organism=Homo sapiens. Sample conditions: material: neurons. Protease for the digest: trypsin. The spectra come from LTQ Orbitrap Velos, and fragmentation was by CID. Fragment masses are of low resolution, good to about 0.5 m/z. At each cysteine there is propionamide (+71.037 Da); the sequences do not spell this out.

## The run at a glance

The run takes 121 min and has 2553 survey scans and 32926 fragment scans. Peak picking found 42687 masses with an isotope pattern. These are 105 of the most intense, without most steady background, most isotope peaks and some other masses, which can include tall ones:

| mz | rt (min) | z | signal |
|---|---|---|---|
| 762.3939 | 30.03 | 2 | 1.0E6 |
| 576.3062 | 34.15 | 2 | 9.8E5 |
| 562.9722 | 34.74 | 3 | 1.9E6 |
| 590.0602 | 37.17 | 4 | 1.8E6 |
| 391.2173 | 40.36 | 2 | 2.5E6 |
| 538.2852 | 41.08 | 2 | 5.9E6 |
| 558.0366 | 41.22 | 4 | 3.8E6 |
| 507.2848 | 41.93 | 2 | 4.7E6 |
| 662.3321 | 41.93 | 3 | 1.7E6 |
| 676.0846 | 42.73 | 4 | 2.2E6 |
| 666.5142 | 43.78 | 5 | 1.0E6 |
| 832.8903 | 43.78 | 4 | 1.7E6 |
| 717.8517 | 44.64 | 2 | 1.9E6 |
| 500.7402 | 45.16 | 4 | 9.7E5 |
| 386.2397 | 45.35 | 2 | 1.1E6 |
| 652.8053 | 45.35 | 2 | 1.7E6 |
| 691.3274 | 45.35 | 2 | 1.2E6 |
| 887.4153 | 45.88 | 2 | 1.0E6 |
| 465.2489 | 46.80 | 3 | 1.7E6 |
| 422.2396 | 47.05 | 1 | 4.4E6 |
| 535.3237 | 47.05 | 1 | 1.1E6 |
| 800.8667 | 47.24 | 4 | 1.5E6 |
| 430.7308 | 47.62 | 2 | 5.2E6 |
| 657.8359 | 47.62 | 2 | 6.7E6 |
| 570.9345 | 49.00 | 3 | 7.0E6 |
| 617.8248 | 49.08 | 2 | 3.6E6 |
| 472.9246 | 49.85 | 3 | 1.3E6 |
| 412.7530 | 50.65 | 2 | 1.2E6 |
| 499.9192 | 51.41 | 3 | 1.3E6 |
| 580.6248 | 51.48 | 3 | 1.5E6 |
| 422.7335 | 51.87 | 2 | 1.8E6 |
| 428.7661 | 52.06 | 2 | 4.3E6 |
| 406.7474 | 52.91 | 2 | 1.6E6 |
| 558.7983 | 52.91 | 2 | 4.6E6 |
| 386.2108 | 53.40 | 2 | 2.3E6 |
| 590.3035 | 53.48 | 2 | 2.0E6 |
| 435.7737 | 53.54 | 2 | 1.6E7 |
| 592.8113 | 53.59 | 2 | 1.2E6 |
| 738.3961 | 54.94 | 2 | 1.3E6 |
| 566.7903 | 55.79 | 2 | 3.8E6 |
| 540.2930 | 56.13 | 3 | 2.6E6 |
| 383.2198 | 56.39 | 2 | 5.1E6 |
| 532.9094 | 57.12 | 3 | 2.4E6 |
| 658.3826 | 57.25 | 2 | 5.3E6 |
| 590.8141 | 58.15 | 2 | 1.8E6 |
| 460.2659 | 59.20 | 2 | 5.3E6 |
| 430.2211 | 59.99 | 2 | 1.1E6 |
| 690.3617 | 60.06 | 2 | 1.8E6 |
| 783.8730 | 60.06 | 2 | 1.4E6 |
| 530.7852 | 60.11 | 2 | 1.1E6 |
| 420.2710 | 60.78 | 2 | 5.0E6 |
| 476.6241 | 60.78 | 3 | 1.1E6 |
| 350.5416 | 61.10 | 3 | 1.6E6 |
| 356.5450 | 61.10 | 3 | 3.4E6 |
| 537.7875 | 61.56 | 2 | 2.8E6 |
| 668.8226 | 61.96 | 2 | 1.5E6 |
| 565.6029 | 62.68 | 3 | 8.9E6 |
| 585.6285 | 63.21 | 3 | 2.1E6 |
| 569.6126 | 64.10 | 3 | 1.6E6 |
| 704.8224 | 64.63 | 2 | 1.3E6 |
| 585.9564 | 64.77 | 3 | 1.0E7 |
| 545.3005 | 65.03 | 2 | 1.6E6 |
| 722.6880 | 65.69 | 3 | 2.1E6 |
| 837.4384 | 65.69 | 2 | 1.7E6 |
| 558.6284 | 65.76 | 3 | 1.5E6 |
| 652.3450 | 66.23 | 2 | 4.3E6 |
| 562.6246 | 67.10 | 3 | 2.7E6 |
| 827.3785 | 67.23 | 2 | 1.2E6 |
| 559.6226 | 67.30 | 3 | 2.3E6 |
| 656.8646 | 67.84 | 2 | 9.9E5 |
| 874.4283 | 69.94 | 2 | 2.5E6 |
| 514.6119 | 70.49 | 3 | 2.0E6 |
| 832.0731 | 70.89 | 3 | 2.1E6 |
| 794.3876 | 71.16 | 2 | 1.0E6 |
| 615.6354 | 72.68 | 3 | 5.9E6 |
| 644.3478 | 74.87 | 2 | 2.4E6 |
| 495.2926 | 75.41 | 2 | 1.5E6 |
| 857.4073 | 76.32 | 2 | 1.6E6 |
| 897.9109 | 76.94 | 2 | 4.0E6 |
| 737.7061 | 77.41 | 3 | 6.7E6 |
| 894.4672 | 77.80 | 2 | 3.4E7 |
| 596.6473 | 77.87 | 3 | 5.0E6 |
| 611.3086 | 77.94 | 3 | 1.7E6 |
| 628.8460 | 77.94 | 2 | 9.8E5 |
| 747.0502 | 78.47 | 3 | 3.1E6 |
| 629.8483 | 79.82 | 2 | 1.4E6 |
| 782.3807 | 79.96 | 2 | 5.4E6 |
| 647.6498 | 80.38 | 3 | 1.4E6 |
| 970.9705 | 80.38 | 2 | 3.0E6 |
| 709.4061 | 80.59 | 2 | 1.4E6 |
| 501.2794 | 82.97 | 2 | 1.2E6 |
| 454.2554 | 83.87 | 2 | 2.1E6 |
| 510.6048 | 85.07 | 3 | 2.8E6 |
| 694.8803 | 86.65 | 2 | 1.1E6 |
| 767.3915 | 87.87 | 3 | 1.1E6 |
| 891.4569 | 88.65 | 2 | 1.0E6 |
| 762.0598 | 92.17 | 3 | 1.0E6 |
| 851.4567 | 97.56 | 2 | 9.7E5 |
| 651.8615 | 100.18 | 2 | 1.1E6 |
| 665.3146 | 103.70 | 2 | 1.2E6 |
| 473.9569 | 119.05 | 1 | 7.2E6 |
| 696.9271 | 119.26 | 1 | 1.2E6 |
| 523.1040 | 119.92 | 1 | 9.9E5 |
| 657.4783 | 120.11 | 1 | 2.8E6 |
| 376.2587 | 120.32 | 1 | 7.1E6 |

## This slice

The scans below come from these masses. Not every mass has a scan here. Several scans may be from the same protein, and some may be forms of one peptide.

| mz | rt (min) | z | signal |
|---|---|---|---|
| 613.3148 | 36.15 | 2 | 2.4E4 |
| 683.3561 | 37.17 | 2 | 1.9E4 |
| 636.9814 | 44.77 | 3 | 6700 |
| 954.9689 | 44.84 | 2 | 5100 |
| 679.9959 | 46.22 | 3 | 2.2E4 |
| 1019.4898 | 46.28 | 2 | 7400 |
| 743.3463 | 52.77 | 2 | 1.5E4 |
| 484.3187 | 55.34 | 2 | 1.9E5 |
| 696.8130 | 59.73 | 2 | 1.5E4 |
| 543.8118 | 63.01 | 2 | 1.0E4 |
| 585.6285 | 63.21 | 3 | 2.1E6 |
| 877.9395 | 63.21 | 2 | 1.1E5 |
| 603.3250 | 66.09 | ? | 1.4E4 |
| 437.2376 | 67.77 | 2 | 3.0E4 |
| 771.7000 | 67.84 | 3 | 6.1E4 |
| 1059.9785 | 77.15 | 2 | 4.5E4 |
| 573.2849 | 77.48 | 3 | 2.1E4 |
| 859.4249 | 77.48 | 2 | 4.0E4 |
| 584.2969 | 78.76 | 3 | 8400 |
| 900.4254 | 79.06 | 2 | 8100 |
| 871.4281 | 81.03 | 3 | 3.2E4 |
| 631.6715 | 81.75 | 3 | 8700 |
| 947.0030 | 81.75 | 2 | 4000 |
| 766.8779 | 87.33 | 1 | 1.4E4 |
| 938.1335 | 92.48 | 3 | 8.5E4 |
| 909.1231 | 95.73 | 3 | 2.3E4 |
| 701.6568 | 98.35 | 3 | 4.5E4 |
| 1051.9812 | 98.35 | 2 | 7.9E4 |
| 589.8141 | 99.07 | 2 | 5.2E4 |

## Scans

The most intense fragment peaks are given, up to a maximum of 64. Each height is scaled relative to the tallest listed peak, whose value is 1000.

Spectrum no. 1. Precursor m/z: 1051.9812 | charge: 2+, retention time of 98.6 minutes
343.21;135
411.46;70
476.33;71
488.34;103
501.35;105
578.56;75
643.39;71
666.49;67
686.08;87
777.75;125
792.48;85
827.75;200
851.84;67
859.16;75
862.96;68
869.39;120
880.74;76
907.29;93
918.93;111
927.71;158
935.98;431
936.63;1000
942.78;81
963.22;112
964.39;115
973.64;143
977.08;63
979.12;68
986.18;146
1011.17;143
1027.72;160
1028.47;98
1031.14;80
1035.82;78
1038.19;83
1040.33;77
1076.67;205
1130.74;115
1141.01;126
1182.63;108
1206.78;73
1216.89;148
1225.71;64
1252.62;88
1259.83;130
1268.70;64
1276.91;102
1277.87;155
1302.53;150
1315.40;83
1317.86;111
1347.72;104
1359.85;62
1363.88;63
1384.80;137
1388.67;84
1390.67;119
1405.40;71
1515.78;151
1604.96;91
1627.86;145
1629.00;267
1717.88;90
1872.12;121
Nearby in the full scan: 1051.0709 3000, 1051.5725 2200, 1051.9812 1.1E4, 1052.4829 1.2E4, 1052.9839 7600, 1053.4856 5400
Call: SLGQNPTEAELQDMINEVD, 0.85; else another sequence or form, 0.15
Explained peaks:
1076.67 → y9
827.75 → b8
1027.72 → b10
1627.86 → b15
1259.83 → y11-17
1141.01 → b11
1276.91 → y11
1717.88 → y15
880.74 → b9-18
476.33 → y4
1268.70 → b12

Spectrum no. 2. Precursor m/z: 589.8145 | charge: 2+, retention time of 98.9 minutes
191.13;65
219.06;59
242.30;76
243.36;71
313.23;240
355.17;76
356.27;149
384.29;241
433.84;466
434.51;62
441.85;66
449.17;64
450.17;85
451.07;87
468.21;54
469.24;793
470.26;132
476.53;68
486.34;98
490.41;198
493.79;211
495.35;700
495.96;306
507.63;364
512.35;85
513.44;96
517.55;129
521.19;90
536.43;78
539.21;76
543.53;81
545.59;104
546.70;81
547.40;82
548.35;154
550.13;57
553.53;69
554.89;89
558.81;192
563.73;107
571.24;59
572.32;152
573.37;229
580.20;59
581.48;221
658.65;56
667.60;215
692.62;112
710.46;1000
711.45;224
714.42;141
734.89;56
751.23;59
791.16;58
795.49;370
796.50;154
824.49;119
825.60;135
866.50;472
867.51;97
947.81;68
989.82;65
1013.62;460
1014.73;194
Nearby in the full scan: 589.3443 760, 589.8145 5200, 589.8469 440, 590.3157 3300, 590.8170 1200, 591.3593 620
Call: LQLNPTQAFF, 0.99
Explained peaks:
710.46 → y6
469.24 → b4
866.50 → b8
1013.62 → b9
795.49 → b7
384.29 → y3
313.23 → y2
711.45 → y6 iso1
1014.73 → b9 iso1
548.35 → b5-18
796.50 → b7 iso1
470.26 → b4 iso1
824.49 → y7
867.51 → b8 iso1
512.35 → y4
355.17 → b3
242.30 → b2

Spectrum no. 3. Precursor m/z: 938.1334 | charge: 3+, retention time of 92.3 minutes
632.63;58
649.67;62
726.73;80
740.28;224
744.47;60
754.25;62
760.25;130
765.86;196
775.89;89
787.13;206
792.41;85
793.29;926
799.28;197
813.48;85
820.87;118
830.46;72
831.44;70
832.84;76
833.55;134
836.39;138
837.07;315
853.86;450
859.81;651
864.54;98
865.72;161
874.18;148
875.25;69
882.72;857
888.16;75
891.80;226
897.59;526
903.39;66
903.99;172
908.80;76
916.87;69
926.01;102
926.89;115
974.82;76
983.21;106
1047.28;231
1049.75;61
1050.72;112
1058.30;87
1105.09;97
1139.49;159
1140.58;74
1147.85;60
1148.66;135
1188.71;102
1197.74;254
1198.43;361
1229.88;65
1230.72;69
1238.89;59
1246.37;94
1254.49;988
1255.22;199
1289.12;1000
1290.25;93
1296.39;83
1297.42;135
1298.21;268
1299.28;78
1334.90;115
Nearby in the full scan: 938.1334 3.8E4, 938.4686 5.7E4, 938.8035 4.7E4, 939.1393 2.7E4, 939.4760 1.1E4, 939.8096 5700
Call: HVGDLGNVTADKDGVADVSIEDSVISLS, 0.90
Explained peaks:
1289.12 → y26^2+
1254.49 → b25^2+
882.72 → b18^2+
1197.74 → b24^2+
1047.28 → b21^2+
740.28 → b15^2+
865.72 → b26^3+
1148.66 → y11
1334.90 → y13
1188.71 → b24-18^2+
926.01 → b19^2+
792.41 → b8
832.84 → b17^2+

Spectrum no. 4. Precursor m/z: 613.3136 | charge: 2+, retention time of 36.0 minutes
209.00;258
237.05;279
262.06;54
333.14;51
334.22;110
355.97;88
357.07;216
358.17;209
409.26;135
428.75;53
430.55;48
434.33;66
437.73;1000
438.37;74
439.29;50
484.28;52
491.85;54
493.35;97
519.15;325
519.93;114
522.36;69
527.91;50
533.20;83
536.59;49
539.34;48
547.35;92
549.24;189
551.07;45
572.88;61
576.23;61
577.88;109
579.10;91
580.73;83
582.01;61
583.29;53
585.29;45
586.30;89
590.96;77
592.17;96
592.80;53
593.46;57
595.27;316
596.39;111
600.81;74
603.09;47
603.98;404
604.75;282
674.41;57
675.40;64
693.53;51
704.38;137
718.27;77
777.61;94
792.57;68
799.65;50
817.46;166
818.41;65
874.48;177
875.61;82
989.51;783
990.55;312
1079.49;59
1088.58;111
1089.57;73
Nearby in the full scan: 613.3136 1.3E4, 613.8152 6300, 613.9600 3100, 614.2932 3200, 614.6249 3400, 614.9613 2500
Call: HVGDLGNVTADK, 0.99
Explained peaks:
989.51 → y10
603.98 → prec-18^2+
990.55 → y10 iso1
237.05 → b2
817.46 → y8
704.38 → y7
409.26 → b4 or y8^2+
1088.58 → y11
533.20 → y5
1089.57 → y11 iso1
522.36 → b5
434.33 → y4
818.41 → y8 iso1
675.40 → b7-18
1079.49 → b11
262.06 → y2
333.14 → y3

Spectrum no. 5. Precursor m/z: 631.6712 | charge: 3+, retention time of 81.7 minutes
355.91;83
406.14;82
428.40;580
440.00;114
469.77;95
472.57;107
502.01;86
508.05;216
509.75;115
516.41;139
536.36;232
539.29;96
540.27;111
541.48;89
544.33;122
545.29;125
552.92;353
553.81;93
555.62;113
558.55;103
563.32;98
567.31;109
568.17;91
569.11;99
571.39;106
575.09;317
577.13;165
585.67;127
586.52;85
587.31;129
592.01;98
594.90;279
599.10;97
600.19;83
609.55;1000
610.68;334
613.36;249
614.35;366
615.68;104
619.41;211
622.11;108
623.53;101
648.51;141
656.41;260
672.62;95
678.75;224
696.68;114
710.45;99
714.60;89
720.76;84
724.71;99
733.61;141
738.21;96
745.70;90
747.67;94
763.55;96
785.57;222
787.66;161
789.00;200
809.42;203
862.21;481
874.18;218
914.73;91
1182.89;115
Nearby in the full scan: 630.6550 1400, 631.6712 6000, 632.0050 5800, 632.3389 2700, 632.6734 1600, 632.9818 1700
Call: AVPAAAAQEAVEEDIPIAK, 0.90
Explained peaks:
428.40 → y4
862.21 → y17^2+
656.41 → y6
785.57 → y7
874.18 → b18^2+
619.41 → b13^2+
809.42 → b9
733.61 → b15^2+ or y14-18^2+
914.73 → y8

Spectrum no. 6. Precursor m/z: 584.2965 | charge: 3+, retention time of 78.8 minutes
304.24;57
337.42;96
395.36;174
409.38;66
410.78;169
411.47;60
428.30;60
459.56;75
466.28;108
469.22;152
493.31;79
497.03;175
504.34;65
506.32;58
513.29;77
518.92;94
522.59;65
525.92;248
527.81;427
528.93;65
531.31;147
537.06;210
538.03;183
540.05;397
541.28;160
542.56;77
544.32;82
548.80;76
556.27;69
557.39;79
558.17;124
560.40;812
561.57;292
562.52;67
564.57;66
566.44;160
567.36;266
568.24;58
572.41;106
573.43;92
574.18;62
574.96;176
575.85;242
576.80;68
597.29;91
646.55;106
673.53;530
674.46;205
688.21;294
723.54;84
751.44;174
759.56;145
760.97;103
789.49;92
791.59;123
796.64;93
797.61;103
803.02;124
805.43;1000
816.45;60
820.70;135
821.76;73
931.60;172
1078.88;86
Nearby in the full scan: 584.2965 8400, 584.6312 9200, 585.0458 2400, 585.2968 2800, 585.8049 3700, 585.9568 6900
Call: AAPHPGDIGDFINEGLK, 0.99
Explained peaks:
560.40 → y5
673.53 → y6
540.05 → b11^2+
688.21 → y13^2+
561.57 → y5 iso1
674.46 → y6 iso1
497.03 → y9^2+
931.60 → b10
759.56 → b8
820.70 → y7
803.02 → b16^2+
466.28 → b10^2+
646.55 → b7
337.42 → y6^2+
459.56 → y8-18^2+
821.76 → y7 iso1
428.30 → y4-18
816.45 → b9

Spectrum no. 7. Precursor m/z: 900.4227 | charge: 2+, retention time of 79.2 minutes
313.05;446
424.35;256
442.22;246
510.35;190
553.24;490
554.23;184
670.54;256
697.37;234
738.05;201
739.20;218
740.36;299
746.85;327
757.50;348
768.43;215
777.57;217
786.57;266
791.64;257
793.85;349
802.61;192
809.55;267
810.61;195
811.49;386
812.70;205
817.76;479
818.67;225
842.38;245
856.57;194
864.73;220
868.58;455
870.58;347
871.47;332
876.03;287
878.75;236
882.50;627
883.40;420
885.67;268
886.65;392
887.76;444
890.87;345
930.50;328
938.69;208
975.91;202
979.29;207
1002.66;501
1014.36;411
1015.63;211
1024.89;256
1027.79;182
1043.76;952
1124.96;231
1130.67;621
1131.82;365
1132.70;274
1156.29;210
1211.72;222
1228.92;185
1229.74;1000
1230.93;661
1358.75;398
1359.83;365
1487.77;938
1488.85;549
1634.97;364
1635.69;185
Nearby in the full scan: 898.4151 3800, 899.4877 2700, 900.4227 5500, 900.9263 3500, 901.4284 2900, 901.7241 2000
Call: KLDLDNSGSLSVEEFM(ox), 0.99
Explained peaks:
1229.74 → b12
1043.76 → b10
1487.77 → b14
1230.93 → b12 iso1
1130.67 → b11
1488.85 → b14 iso1
313.05 → y2
1014.36 → y9
1358.75 → b13
1359.83 → b13 iso1
1131.82 → b11 iso1
1634.97 → b15
757.50 → y6
870.58 → y7
930.50 → b9
786.57 → b7
424.35 → y3-18
670.54 → y5
442.22 → y3
1211.72 → b12-18
768.43 → b7-18
1015.63 → a10

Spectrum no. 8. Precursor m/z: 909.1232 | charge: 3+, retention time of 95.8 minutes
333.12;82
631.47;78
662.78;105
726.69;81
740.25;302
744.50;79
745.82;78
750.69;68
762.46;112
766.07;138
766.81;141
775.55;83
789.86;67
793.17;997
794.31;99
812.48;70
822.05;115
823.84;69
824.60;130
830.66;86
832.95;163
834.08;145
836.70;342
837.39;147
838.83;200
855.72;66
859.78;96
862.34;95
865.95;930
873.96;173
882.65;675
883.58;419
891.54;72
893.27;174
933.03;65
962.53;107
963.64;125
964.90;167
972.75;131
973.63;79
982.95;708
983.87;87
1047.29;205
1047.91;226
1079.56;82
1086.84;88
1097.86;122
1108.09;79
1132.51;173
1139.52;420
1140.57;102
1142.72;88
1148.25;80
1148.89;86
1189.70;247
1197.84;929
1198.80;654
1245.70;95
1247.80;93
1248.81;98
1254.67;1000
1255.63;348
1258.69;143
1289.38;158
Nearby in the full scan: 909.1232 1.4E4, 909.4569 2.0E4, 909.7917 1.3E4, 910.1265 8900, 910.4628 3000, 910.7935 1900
Against scan 3, this peptide measures about 87.03 Da lighter. The peaks in common include scan 3's b15^2+, b17^2+, b18^2+, b21^2+ and b24^2+. Moved by the same mass, divided by the ion's charge: that scan's b26^3+ to 836.70 (b25^3+ here), y13 to 1247.80 (y12 here).
Call: HVGDLGNVTADKDGVADVSIEDSVISL, 0.90
Explained peaks:
1197.84 → b24^2+
982.95 → b20^2+
882.65 → b18^2+
836.70 → b25^3+
740.25 → b15^2+
1047.29 → b21^2+
893.27 → b9
832.95 → b17^2+
762.46 → y7
962.53 → y9
1247.80 → y12
775.55 → b16^2+
1079.56 → b11
1148.25 → b23^2+
744.50 → y7-18

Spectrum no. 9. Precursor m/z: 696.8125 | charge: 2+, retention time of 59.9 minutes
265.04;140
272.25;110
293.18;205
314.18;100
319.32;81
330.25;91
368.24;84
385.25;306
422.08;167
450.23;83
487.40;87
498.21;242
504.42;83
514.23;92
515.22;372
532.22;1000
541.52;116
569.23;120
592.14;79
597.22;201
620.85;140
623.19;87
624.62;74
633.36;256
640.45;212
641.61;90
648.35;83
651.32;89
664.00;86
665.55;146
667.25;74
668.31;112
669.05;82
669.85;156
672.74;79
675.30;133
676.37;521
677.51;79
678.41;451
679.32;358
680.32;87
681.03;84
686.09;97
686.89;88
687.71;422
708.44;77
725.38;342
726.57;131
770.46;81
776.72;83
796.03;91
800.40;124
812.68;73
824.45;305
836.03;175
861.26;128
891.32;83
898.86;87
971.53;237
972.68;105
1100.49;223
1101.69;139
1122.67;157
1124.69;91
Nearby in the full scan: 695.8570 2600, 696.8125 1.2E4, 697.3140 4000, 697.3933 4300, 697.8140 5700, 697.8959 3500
Call: YEEFVQM(ox)MTAK, 0.90; else YEEFVQMM(ox)TAK, 0.10
The site of the modification is ambiguous.
Explained peaks (top candidate):
687.71 → prec-18^2+
725.38 → y6
824.45 → y7
971.53 → y8
1100.49 → y9
293.18 → b2
597.22 → y5
422.08 → b3
726.57 → y6 iso1
569.23 → b4
668.31 → b5
972.68 → y8 iso1
450.23 → y4
319.32 → y3
708.44 → y6-17

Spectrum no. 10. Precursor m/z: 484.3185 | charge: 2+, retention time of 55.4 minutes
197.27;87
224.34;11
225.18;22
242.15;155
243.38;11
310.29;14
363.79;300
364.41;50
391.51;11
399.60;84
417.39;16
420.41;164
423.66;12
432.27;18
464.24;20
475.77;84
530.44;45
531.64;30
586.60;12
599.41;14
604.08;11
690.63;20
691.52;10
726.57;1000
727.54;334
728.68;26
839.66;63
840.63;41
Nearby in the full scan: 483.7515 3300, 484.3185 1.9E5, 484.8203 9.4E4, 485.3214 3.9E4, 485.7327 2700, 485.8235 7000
Call: KIPVIIER, 0.98
Explained peaks:
726.57 → y6
727.54 → y6 iso1
363.79 → y6^2+
420.41 → b4-18 or y7^2+
242.15 → b2
839.66 → y7
530.44 → y4
840.63 → y7 iso1
225.18 → b2-17
417.39 → y3

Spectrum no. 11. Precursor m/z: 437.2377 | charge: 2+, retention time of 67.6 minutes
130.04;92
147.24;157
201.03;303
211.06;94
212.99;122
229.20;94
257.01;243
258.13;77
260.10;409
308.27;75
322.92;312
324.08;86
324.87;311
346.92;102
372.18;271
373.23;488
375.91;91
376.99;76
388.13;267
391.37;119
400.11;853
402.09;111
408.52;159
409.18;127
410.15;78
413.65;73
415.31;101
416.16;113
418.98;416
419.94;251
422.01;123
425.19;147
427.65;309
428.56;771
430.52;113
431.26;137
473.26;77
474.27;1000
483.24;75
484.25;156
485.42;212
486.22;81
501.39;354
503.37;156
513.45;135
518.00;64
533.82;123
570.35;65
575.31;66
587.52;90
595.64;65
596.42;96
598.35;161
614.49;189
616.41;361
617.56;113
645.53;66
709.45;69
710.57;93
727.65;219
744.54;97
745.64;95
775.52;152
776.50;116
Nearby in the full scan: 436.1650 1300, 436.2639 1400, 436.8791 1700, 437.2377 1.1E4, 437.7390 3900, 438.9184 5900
Call: EQNELLK, 0.35; else EQENLLK, 0.30; else QEIENLK, 0.30
Different peptides fit this precursor.
Explained peaks (top candidate):
428.56 → prec-18^2+
373.23 → y3
260.10 → y2
616.41 → y5
501.39 → b4
372.18 → b3
485.42 → y4-17
614.49 → b5
147.24 → y1
617.56 → y5 iso1
744.54 → y6
596.42 → b5-18
473.26 → a4
483.24 → b4-18
709.45 → b6-18

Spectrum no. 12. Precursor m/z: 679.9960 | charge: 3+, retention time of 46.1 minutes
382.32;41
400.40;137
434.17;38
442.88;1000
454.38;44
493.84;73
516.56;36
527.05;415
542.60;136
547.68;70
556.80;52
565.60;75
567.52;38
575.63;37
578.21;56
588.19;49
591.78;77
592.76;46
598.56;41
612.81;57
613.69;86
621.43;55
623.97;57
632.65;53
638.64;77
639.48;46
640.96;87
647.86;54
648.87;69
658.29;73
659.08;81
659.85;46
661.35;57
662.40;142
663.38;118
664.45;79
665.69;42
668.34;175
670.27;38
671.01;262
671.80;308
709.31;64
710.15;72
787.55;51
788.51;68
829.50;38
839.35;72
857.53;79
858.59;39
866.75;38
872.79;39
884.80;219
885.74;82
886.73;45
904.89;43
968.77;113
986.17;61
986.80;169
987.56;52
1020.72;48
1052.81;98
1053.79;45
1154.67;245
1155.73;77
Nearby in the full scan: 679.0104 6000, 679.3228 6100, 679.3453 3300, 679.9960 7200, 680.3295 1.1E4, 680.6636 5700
Call: EAAGATGDAIEPAPPSQGAEAK, 0.90
Explained peaks:
442.88 → y9^2+
527.05 → y11^2+
1154.67 → b13
884.80 → y9
986.80 → b11
400.40 → b5
542.60 → b12^2+
968.77 → b11-18
1052.81 → y11
885.74 → y9 iso1
857.53 → b10
1155.73 → b13 iso1
787.55 → y8
1053.79 → y11 iso1
858.59 → b10 iso1

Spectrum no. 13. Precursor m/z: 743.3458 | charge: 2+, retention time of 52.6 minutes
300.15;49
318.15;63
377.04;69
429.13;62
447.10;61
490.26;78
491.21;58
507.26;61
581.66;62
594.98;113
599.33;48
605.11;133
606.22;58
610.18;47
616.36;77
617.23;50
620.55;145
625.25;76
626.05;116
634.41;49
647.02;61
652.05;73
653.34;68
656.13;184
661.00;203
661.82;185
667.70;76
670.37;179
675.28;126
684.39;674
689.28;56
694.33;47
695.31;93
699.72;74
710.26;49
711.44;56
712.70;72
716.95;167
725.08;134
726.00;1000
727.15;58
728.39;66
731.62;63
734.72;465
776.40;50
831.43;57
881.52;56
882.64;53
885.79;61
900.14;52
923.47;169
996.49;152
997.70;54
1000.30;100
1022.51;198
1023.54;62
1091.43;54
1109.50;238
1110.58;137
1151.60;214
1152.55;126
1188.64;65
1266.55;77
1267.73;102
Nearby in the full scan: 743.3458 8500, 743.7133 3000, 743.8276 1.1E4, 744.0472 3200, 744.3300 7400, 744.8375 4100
Call: VFDKDGNGYISAAE, 0.99
Explained peaks:
734.72 → prec-18^2+
1109.50 → b10
996.49 → b9 or y10
620.55 → y12^2+
1110.58 → b10 iso1
1267.73 → b12
377.04 → y4
653.34 → y6
881.52 → y9
1091.43 → b10-18
776.40 → b7
710.26 → y7

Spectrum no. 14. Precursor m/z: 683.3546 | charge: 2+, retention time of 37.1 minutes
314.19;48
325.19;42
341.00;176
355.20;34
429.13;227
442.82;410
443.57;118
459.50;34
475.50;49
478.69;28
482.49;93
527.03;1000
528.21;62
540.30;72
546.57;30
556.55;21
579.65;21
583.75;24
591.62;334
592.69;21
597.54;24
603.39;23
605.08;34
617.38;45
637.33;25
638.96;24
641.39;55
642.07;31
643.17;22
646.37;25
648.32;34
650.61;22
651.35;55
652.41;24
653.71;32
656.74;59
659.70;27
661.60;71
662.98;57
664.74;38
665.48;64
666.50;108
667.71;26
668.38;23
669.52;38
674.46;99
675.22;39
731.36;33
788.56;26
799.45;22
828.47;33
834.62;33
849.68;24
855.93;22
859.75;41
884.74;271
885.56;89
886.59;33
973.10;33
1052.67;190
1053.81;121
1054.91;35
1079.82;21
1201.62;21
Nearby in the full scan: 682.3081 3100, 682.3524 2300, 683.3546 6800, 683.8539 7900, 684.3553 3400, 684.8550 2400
Against scan 12, this peptide measures about 672.27 Da lighter. Recurring here: that scan's y9, y9^2+, y11 and y11^2+. Moved by the same mass: scan 12's b13 to 482.49 (b5 here).
Call: AIEPAPPSQGAEAK, 0.99
Explained peaks:
527.03 → y11^2+
442.82 → y9^2+
591.62 → y12^2+
884.74 → y9
1052.67 → y11
1053.81 → y11 iso1
674.46 → prec-18^2+
482.49 → b5
885.56 → y9 iso1
475.50 → y5
603.39 → y6
579.65 → b6

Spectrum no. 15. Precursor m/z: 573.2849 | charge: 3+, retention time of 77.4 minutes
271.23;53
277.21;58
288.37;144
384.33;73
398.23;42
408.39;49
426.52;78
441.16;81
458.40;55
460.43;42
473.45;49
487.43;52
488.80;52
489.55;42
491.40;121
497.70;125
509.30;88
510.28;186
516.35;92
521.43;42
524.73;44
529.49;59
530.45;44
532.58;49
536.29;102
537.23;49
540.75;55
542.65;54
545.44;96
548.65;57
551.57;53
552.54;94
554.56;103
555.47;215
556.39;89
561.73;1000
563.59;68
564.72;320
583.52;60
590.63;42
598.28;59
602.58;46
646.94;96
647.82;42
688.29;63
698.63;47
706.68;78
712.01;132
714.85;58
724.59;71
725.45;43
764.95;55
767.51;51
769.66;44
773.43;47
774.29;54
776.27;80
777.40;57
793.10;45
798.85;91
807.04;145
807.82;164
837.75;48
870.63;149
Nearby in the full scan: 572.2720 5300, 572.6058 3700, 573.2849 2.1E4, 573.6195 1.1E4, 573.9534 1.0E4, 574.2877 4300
Call: GDGPVQGIINFEQKES, 0.99
Explained peaks:
807.04 → b15^2+
491.40 → y4
554.56 → b6 or y9^2+
646.94 → y11^2+
426.52 → b5
724.59 → b8
767.51 → y6
837.75 → b9
725.45 → b8 iso1

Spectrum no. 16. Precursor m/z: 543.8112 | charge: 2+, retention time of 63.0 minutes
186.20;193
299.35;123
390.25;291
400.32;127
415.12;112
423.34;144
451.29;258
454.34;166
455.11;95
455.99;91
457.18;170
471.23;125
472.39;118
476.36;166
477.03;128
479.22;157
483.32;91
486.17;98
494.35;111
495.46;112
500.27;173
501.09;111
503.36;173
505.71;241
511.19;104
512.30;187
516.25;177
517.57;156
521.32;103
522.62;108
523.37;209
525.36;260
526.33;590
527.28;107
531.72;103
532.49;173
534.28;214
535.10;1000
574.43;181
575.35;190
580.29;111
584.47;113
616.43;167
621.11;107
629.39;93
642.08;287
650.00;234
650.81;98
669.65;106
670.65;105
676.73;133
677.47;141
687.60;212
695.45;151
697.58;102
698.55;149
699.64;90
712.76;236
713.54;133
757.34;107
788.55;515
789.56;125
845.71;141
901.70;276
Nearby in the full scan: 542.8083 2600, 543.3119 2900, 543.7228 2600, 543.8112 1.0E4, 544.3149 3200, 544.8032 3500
Call: GQITAILDQK, 0.99
Explained peaks:
535.10 → prec-18^2+
788.55 → y7
390.25 → y3
901.70 → y8
687.60 → y6
186.20 → b2
503.36 → y4
616.43 → y5
454.34 → b5-17
400.32 → b4
789.56 → y7 iso1
299.35 → b3
584.47 → b6
697.58 → b7

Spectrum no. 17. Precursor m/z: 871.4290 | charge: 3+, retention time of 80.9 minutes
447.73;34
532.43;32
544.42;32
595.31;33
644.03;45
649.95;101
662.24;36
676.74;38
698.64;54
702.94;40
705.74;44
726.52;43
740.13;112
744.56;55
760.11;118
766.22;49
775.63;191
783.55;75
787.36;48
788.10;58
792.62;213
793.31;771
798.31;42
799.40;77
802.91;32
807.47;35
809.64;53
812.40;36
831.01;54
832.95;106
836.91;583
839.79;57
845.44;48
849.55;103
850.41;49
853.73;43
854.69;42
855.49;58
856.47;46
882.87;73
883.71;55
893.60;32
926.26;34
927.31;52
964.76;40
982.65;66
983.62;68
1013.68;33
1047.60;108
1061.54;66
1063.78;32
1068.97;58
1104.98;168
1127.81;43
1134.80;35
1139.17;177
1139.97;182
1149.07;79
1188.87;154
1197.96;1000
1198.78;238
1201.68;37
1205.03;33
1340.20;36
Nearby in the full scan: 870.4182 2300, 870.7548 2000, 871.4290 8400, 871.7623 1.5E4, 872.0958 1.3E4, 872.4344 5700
Against scan 8, the neutral mass is about 113.08 Da lighter. The peaks in common include scan 8's b9, b15^2+, b16^2+, b17^2+, b20^2+, b24^2+ and b25^3+. Moved by the same mass: that scan's y9 to 849.55 (y8 here).
Call: HVGDLGNVTADKDGVADVSIEDSVIS, 0.99
Explained peaks:
1197.96 → b24^2+
836.91 → b25^3+
792.62 → b8
775.63 → b16^2+
1139.17 → b23-18^2+
1104.98 → b22^2+
1188.87 → y24^2+ or b24-18^2+
740.13 → b15^2+
832.95 → b17^2+
849.55 → y8
1061.54 → b11-18
982.65 → b20^2+
850.41 → y8 iso1
893.60 → b9

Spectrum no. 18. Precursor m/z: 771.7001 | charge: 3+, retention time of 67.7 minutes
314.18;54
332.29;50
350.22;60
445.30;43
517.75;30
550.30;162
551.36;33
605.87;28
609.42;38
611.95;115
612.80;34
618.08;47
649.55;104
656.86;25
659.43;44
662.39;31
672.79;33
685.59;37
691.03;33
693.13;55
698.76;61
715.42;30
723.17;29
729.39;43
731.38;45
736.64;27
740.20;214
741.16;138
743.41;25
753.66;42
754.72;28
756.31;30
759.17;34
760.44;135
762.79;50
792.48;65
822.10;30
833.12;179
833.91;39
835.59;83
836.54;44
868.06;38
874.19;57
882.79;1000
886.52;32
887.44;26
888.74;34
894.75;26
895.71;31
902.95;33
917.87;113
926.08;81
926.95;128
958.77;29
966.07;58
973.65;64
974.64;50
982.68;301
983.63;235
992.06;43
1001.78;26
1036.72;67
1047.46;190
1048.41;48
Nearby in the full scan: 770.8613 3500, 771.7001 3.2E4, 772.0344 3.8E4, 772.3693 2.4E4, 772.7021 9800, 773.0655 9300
Against scan 17, this peptide measures about 299.19 Da lighter. Shared peaks include scan 17's b8, b15^2+, b17^2+ and b20^2+. Shifted by that mass: scan 17's y8 to 550.30 (y5 here).
Call: HVGDLGNVTADKDGVADVSIEDS, 0.90
Explained peaks:
882.79 → b18^2+
982.68 → b20^2+
740.20 → b15^2+
1047.46 → b21^2+
833.12 → b17^2+
550.30 → y5
649.55 → y6
835.59 → y8
926.08 → b19^2+
792.48 → b8
350.22 → y3
836.54 → y8 iso1
445.30 → y4-18
868.06 → y17^2+
551.36 → y5 iso1

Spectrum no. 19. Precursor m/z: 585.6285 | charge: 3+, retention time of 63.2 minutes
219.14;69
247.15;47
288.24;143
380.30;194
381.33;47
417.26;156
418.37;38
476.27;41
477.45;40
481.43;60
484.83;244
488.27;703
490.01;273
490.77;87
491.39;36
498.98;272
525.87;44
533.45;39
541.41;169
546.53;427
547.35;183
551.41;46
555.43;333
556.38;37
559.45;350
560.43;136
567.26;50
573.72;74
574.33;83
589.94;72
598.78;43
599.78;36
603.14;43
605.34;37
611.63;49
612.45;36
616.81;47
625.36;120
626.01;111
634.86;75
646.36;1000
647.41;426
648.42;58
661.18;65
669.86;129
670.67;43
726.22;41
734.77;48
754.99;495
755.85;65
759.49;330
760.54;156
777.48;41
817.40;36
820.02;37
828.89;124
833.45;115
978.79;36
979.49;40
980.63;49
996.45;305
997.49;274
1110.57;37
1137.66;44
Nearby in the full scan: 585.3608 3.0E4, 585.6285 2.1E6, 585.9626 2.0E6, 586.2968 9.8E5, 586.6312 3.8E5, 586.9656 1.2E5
Relative to scan 13, the neutral mass is about 269.19 Da heavier. Moved by the same mass, divided by the ion's charge: scan 13's y4 to 646.36 (y6 here), y7 to 979.49 (y9 here), y12^2+ to 754.99 (y14^2+ here).
Call: VFDKDGNGYISAAELR, 0.99
Explained peaks:
646.36 → y6
488.27 → y4
754.99 → y14^2+
647.41 → y6 iso1
559.45 → y5
555.43 → b10^2+
759.49 → y7
996.45 → b9
498.98 → b9^2+
380.30 → y7^2+
541.41 → y5-18
760.54 → y7 iso1
417.26 → y3
288.24 → y2
560.43 → y5 iso1
669.86 → b13^2+
828.89 → y15^2+
625.36 → b12-18^2+
833.45 → b8
219.14 → a2
247.15 → b2
598.78 → b11^2+
979.49 → y9
418.37 → y3 iso1
605.34 → b5

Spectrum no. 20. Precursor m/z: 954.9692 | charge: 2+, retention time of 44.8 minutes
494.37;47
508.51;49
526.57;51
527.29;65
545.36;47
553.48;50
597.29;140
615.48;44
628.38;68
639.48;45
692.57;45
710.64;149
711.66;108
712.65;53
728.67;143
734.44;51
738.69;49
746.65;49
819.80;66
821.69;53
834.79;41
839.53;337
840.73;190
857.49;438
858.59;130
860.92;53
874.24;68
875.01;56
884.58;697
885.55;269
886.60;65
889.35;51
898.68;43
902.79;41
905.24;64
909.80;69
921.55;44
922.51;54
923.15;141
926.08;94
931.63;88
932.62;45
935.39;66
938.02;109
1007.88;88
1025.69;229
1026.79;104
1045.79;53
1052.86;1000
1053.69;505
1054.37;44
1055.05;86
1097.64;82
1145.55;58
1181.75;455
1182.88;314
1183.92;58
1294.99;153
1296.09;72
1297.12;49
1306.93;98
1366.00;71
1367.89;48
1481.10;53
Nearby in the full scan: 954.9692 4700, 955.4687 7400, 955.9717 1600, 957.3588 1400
Against scan 12, the neutral mass is about 129.04 Da lighter. Recurring here: scan 12's y9 and y11. Moved by the same mass: scan 12's b10 to 728.67 (b9 here), b11 to 857.49 (b10 here), b13 to 1025.69 (b12 here).
Call: AAGATGDAIEPAPPSQGAEAK, 0.90
Explained peaks:
1052.86 → y11
884.58 → y9
1053.69 → y11 iso1
1181.75 → y12
857.49 → b10
839.53 → b10-18
1182.88 → y12 iso1
885.55 → y9 iso1
1025.69 → b12
840.73 → b10-18 iso1
1294.99 → y13
710.64 → b9-18
728.67 → b9
597.29 → b8-18
858.59 → b10 iso1
1026.79 → b12 iso1
1306.93 → b15
1007.88 → b12-18
1296.09 → y13 iso1
1366.00 → y14
1481.10 → y15
526.57 → b7-18
615.48 → b8

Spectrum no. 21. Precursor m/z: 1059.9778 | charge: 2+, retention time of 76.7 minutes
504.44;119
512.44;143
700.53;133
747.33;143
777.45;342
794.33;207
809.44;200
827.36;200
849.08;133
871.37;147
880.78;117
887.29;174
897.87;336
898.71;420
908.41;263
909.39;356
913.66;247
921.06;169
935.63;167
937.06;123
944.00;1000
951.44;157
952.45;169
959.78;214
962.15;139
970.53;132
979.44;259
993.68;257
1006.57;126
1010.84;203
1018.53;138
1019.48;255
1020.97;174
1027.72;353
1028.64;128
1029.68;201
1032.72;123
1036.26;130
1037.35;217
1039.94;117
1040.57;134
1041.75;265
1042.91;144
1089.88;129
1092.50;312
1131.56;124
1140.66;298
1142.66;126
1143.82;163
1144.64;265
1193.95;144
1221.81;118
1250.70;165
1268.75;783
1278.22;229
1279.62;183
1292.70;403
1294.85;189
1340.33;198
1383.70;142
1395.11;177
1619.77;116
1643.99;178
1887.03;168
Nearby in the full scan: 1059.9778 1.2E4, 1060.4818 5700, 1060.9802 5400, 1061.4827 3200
Relative to scan 1, this peptide measures about 15.99 Da heavier. Recurring here: that scan's b8, b10, b11 and b12. Moved by the same mass: that scan's b15 to 1643.99, y9 to 1092.50, y11 to 1292.70.
Call: SLGQNPTEAELQDM(ox)INEVD, 0.99
Explained peaks:
1268.75 → b12
898.71 → b9
1292.70 → y11
1027.72 → b10
1092.50 → y9
1140.66 → b11
979.44 → y8
809.44 → b8-18
827.36 → b8
1643.99 → b15
1887.03 → b17
1250.70 → b12-18
1383.70 → b13
1028.64 → b10 iso1
1221.81 → y10
1619.77 → y14

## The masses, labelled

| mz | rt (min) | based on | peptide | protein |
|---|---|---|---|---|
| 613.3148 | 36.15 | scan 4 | HVGDLGNVTADK | SOD1 |
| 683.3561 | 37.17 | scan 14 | AIEPAPPSQGAEAK | MARCKSL1 |
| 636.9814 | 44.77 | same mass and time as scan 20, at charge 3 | AAGATGDAIEPAPPSQGAEAK | MARCKSL1 |
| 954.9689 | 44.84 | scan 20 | AAGATGDAIEPAPPSQGAEAK | MARCKSL1 |
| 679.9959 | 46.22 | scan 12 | EAAGATGDAIEPAPPSQGAEAK | MARCKSL1 |
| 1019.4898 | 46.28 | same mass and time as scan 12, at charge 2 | EAAGATGDAIEPAPPSQGAEAK | MARCKSL1 |
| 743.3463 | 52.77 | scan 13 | VFDKDGNGYISAAE | CALM1 |
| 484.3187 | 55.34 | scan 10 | KIPVIIER | MAP1LC3A (or a close relative) |
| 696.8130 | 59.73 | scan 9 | YEEFVQM(ox)MTAK (site uncertain) | CALM1 |
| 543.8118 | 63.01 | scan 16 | GQITAILDQK | RUFY3 |
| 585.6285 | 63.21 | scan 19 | VFDKDGNGYISAAELR | CALM1 |
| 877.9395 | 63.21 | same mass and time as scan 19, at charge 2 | VFDKDGNGYISAAELR | CALM1 |
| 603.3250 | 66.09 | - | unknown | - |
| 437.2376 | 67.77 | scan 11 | EQNELLK (only a guess) | SYNE2 (or a close relative), if the peptide is right |
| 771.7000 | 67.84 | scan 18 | HVGDLGNVTADKDGVADVSIEDS | SOD1 |
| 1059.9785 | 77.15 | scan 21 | SLGQNPTEAELQDM(ox)INEVD | CALM1 |
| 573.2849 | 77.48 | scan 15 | GDGPVQGIINFEQKES | SOD1 |
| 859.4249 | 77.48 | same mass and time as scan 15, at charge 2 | GDGPVQGIINFEQKES | SOD1 |
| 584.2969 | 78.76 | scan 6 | AAPHPGDIGDFINEGLK | CDH2 |
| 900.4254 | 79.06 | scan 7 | KLDLDNSGSLSVEEFM(ox) | PPP3R1 |
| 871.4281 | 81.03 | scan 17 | HVGDLGNVTADKDGVADVSIEDSVIS | SOD1 |
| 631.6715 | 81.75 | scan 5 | AVPAAAAQEAVEEDIPIAK | MRPL12 |
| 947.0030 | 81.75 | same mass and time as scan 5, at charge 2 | AVPAAAAQEAVEEDIPIAK | MRPL12 |
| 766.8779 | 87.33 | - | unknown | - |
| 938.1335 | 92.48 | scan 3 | HVGDLGNVTADKDGVADVSIEDSVISLS | SOD1 |
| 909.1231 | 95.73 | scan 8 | HVGDLGNVTADKDGVADVSIEDSVISL | SOD1 |
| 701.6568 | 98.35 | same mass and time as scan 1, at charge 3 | SLGQNPTEAELQDMINEVD | CALM1 |
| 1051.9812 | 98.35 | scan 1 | SLGQNPTEAELQDMINEVD | CALM1 |
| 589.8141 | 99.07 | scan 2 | LQLNPTQAFF | MAP1LC3A |

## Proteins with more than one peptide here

- Scans 1, 9, 13, 19 and 21: 4 peptides of Calmodulin-1 (CALM1, P0DP23). These scans cover residues 39-57, 92-107 and 139-149 of its 149 residues.
- Scans 2 and 10: 2 peptides of Microtubule-associated protein 1 light chain 3 alpha (MAP1LC3A, Q9H492). These scans cover residues 30-37 and 71-80 of its 121 residues. 1 of the peptides could also come from a close relative.
- Scans 3, 4, 8, 15, 17 and 18: 6 peptides of Superoxide dismutase [Cu-Zn] (SOD1, P00441). These scans cover residues 11-26 and 81-108 of its 154 residues.
- Scans 12, 14 and 20: 3 peptides of MARCKS-related protein (MARCKSL1, P49006). These scans cover residues 56-77 of its 195 residues.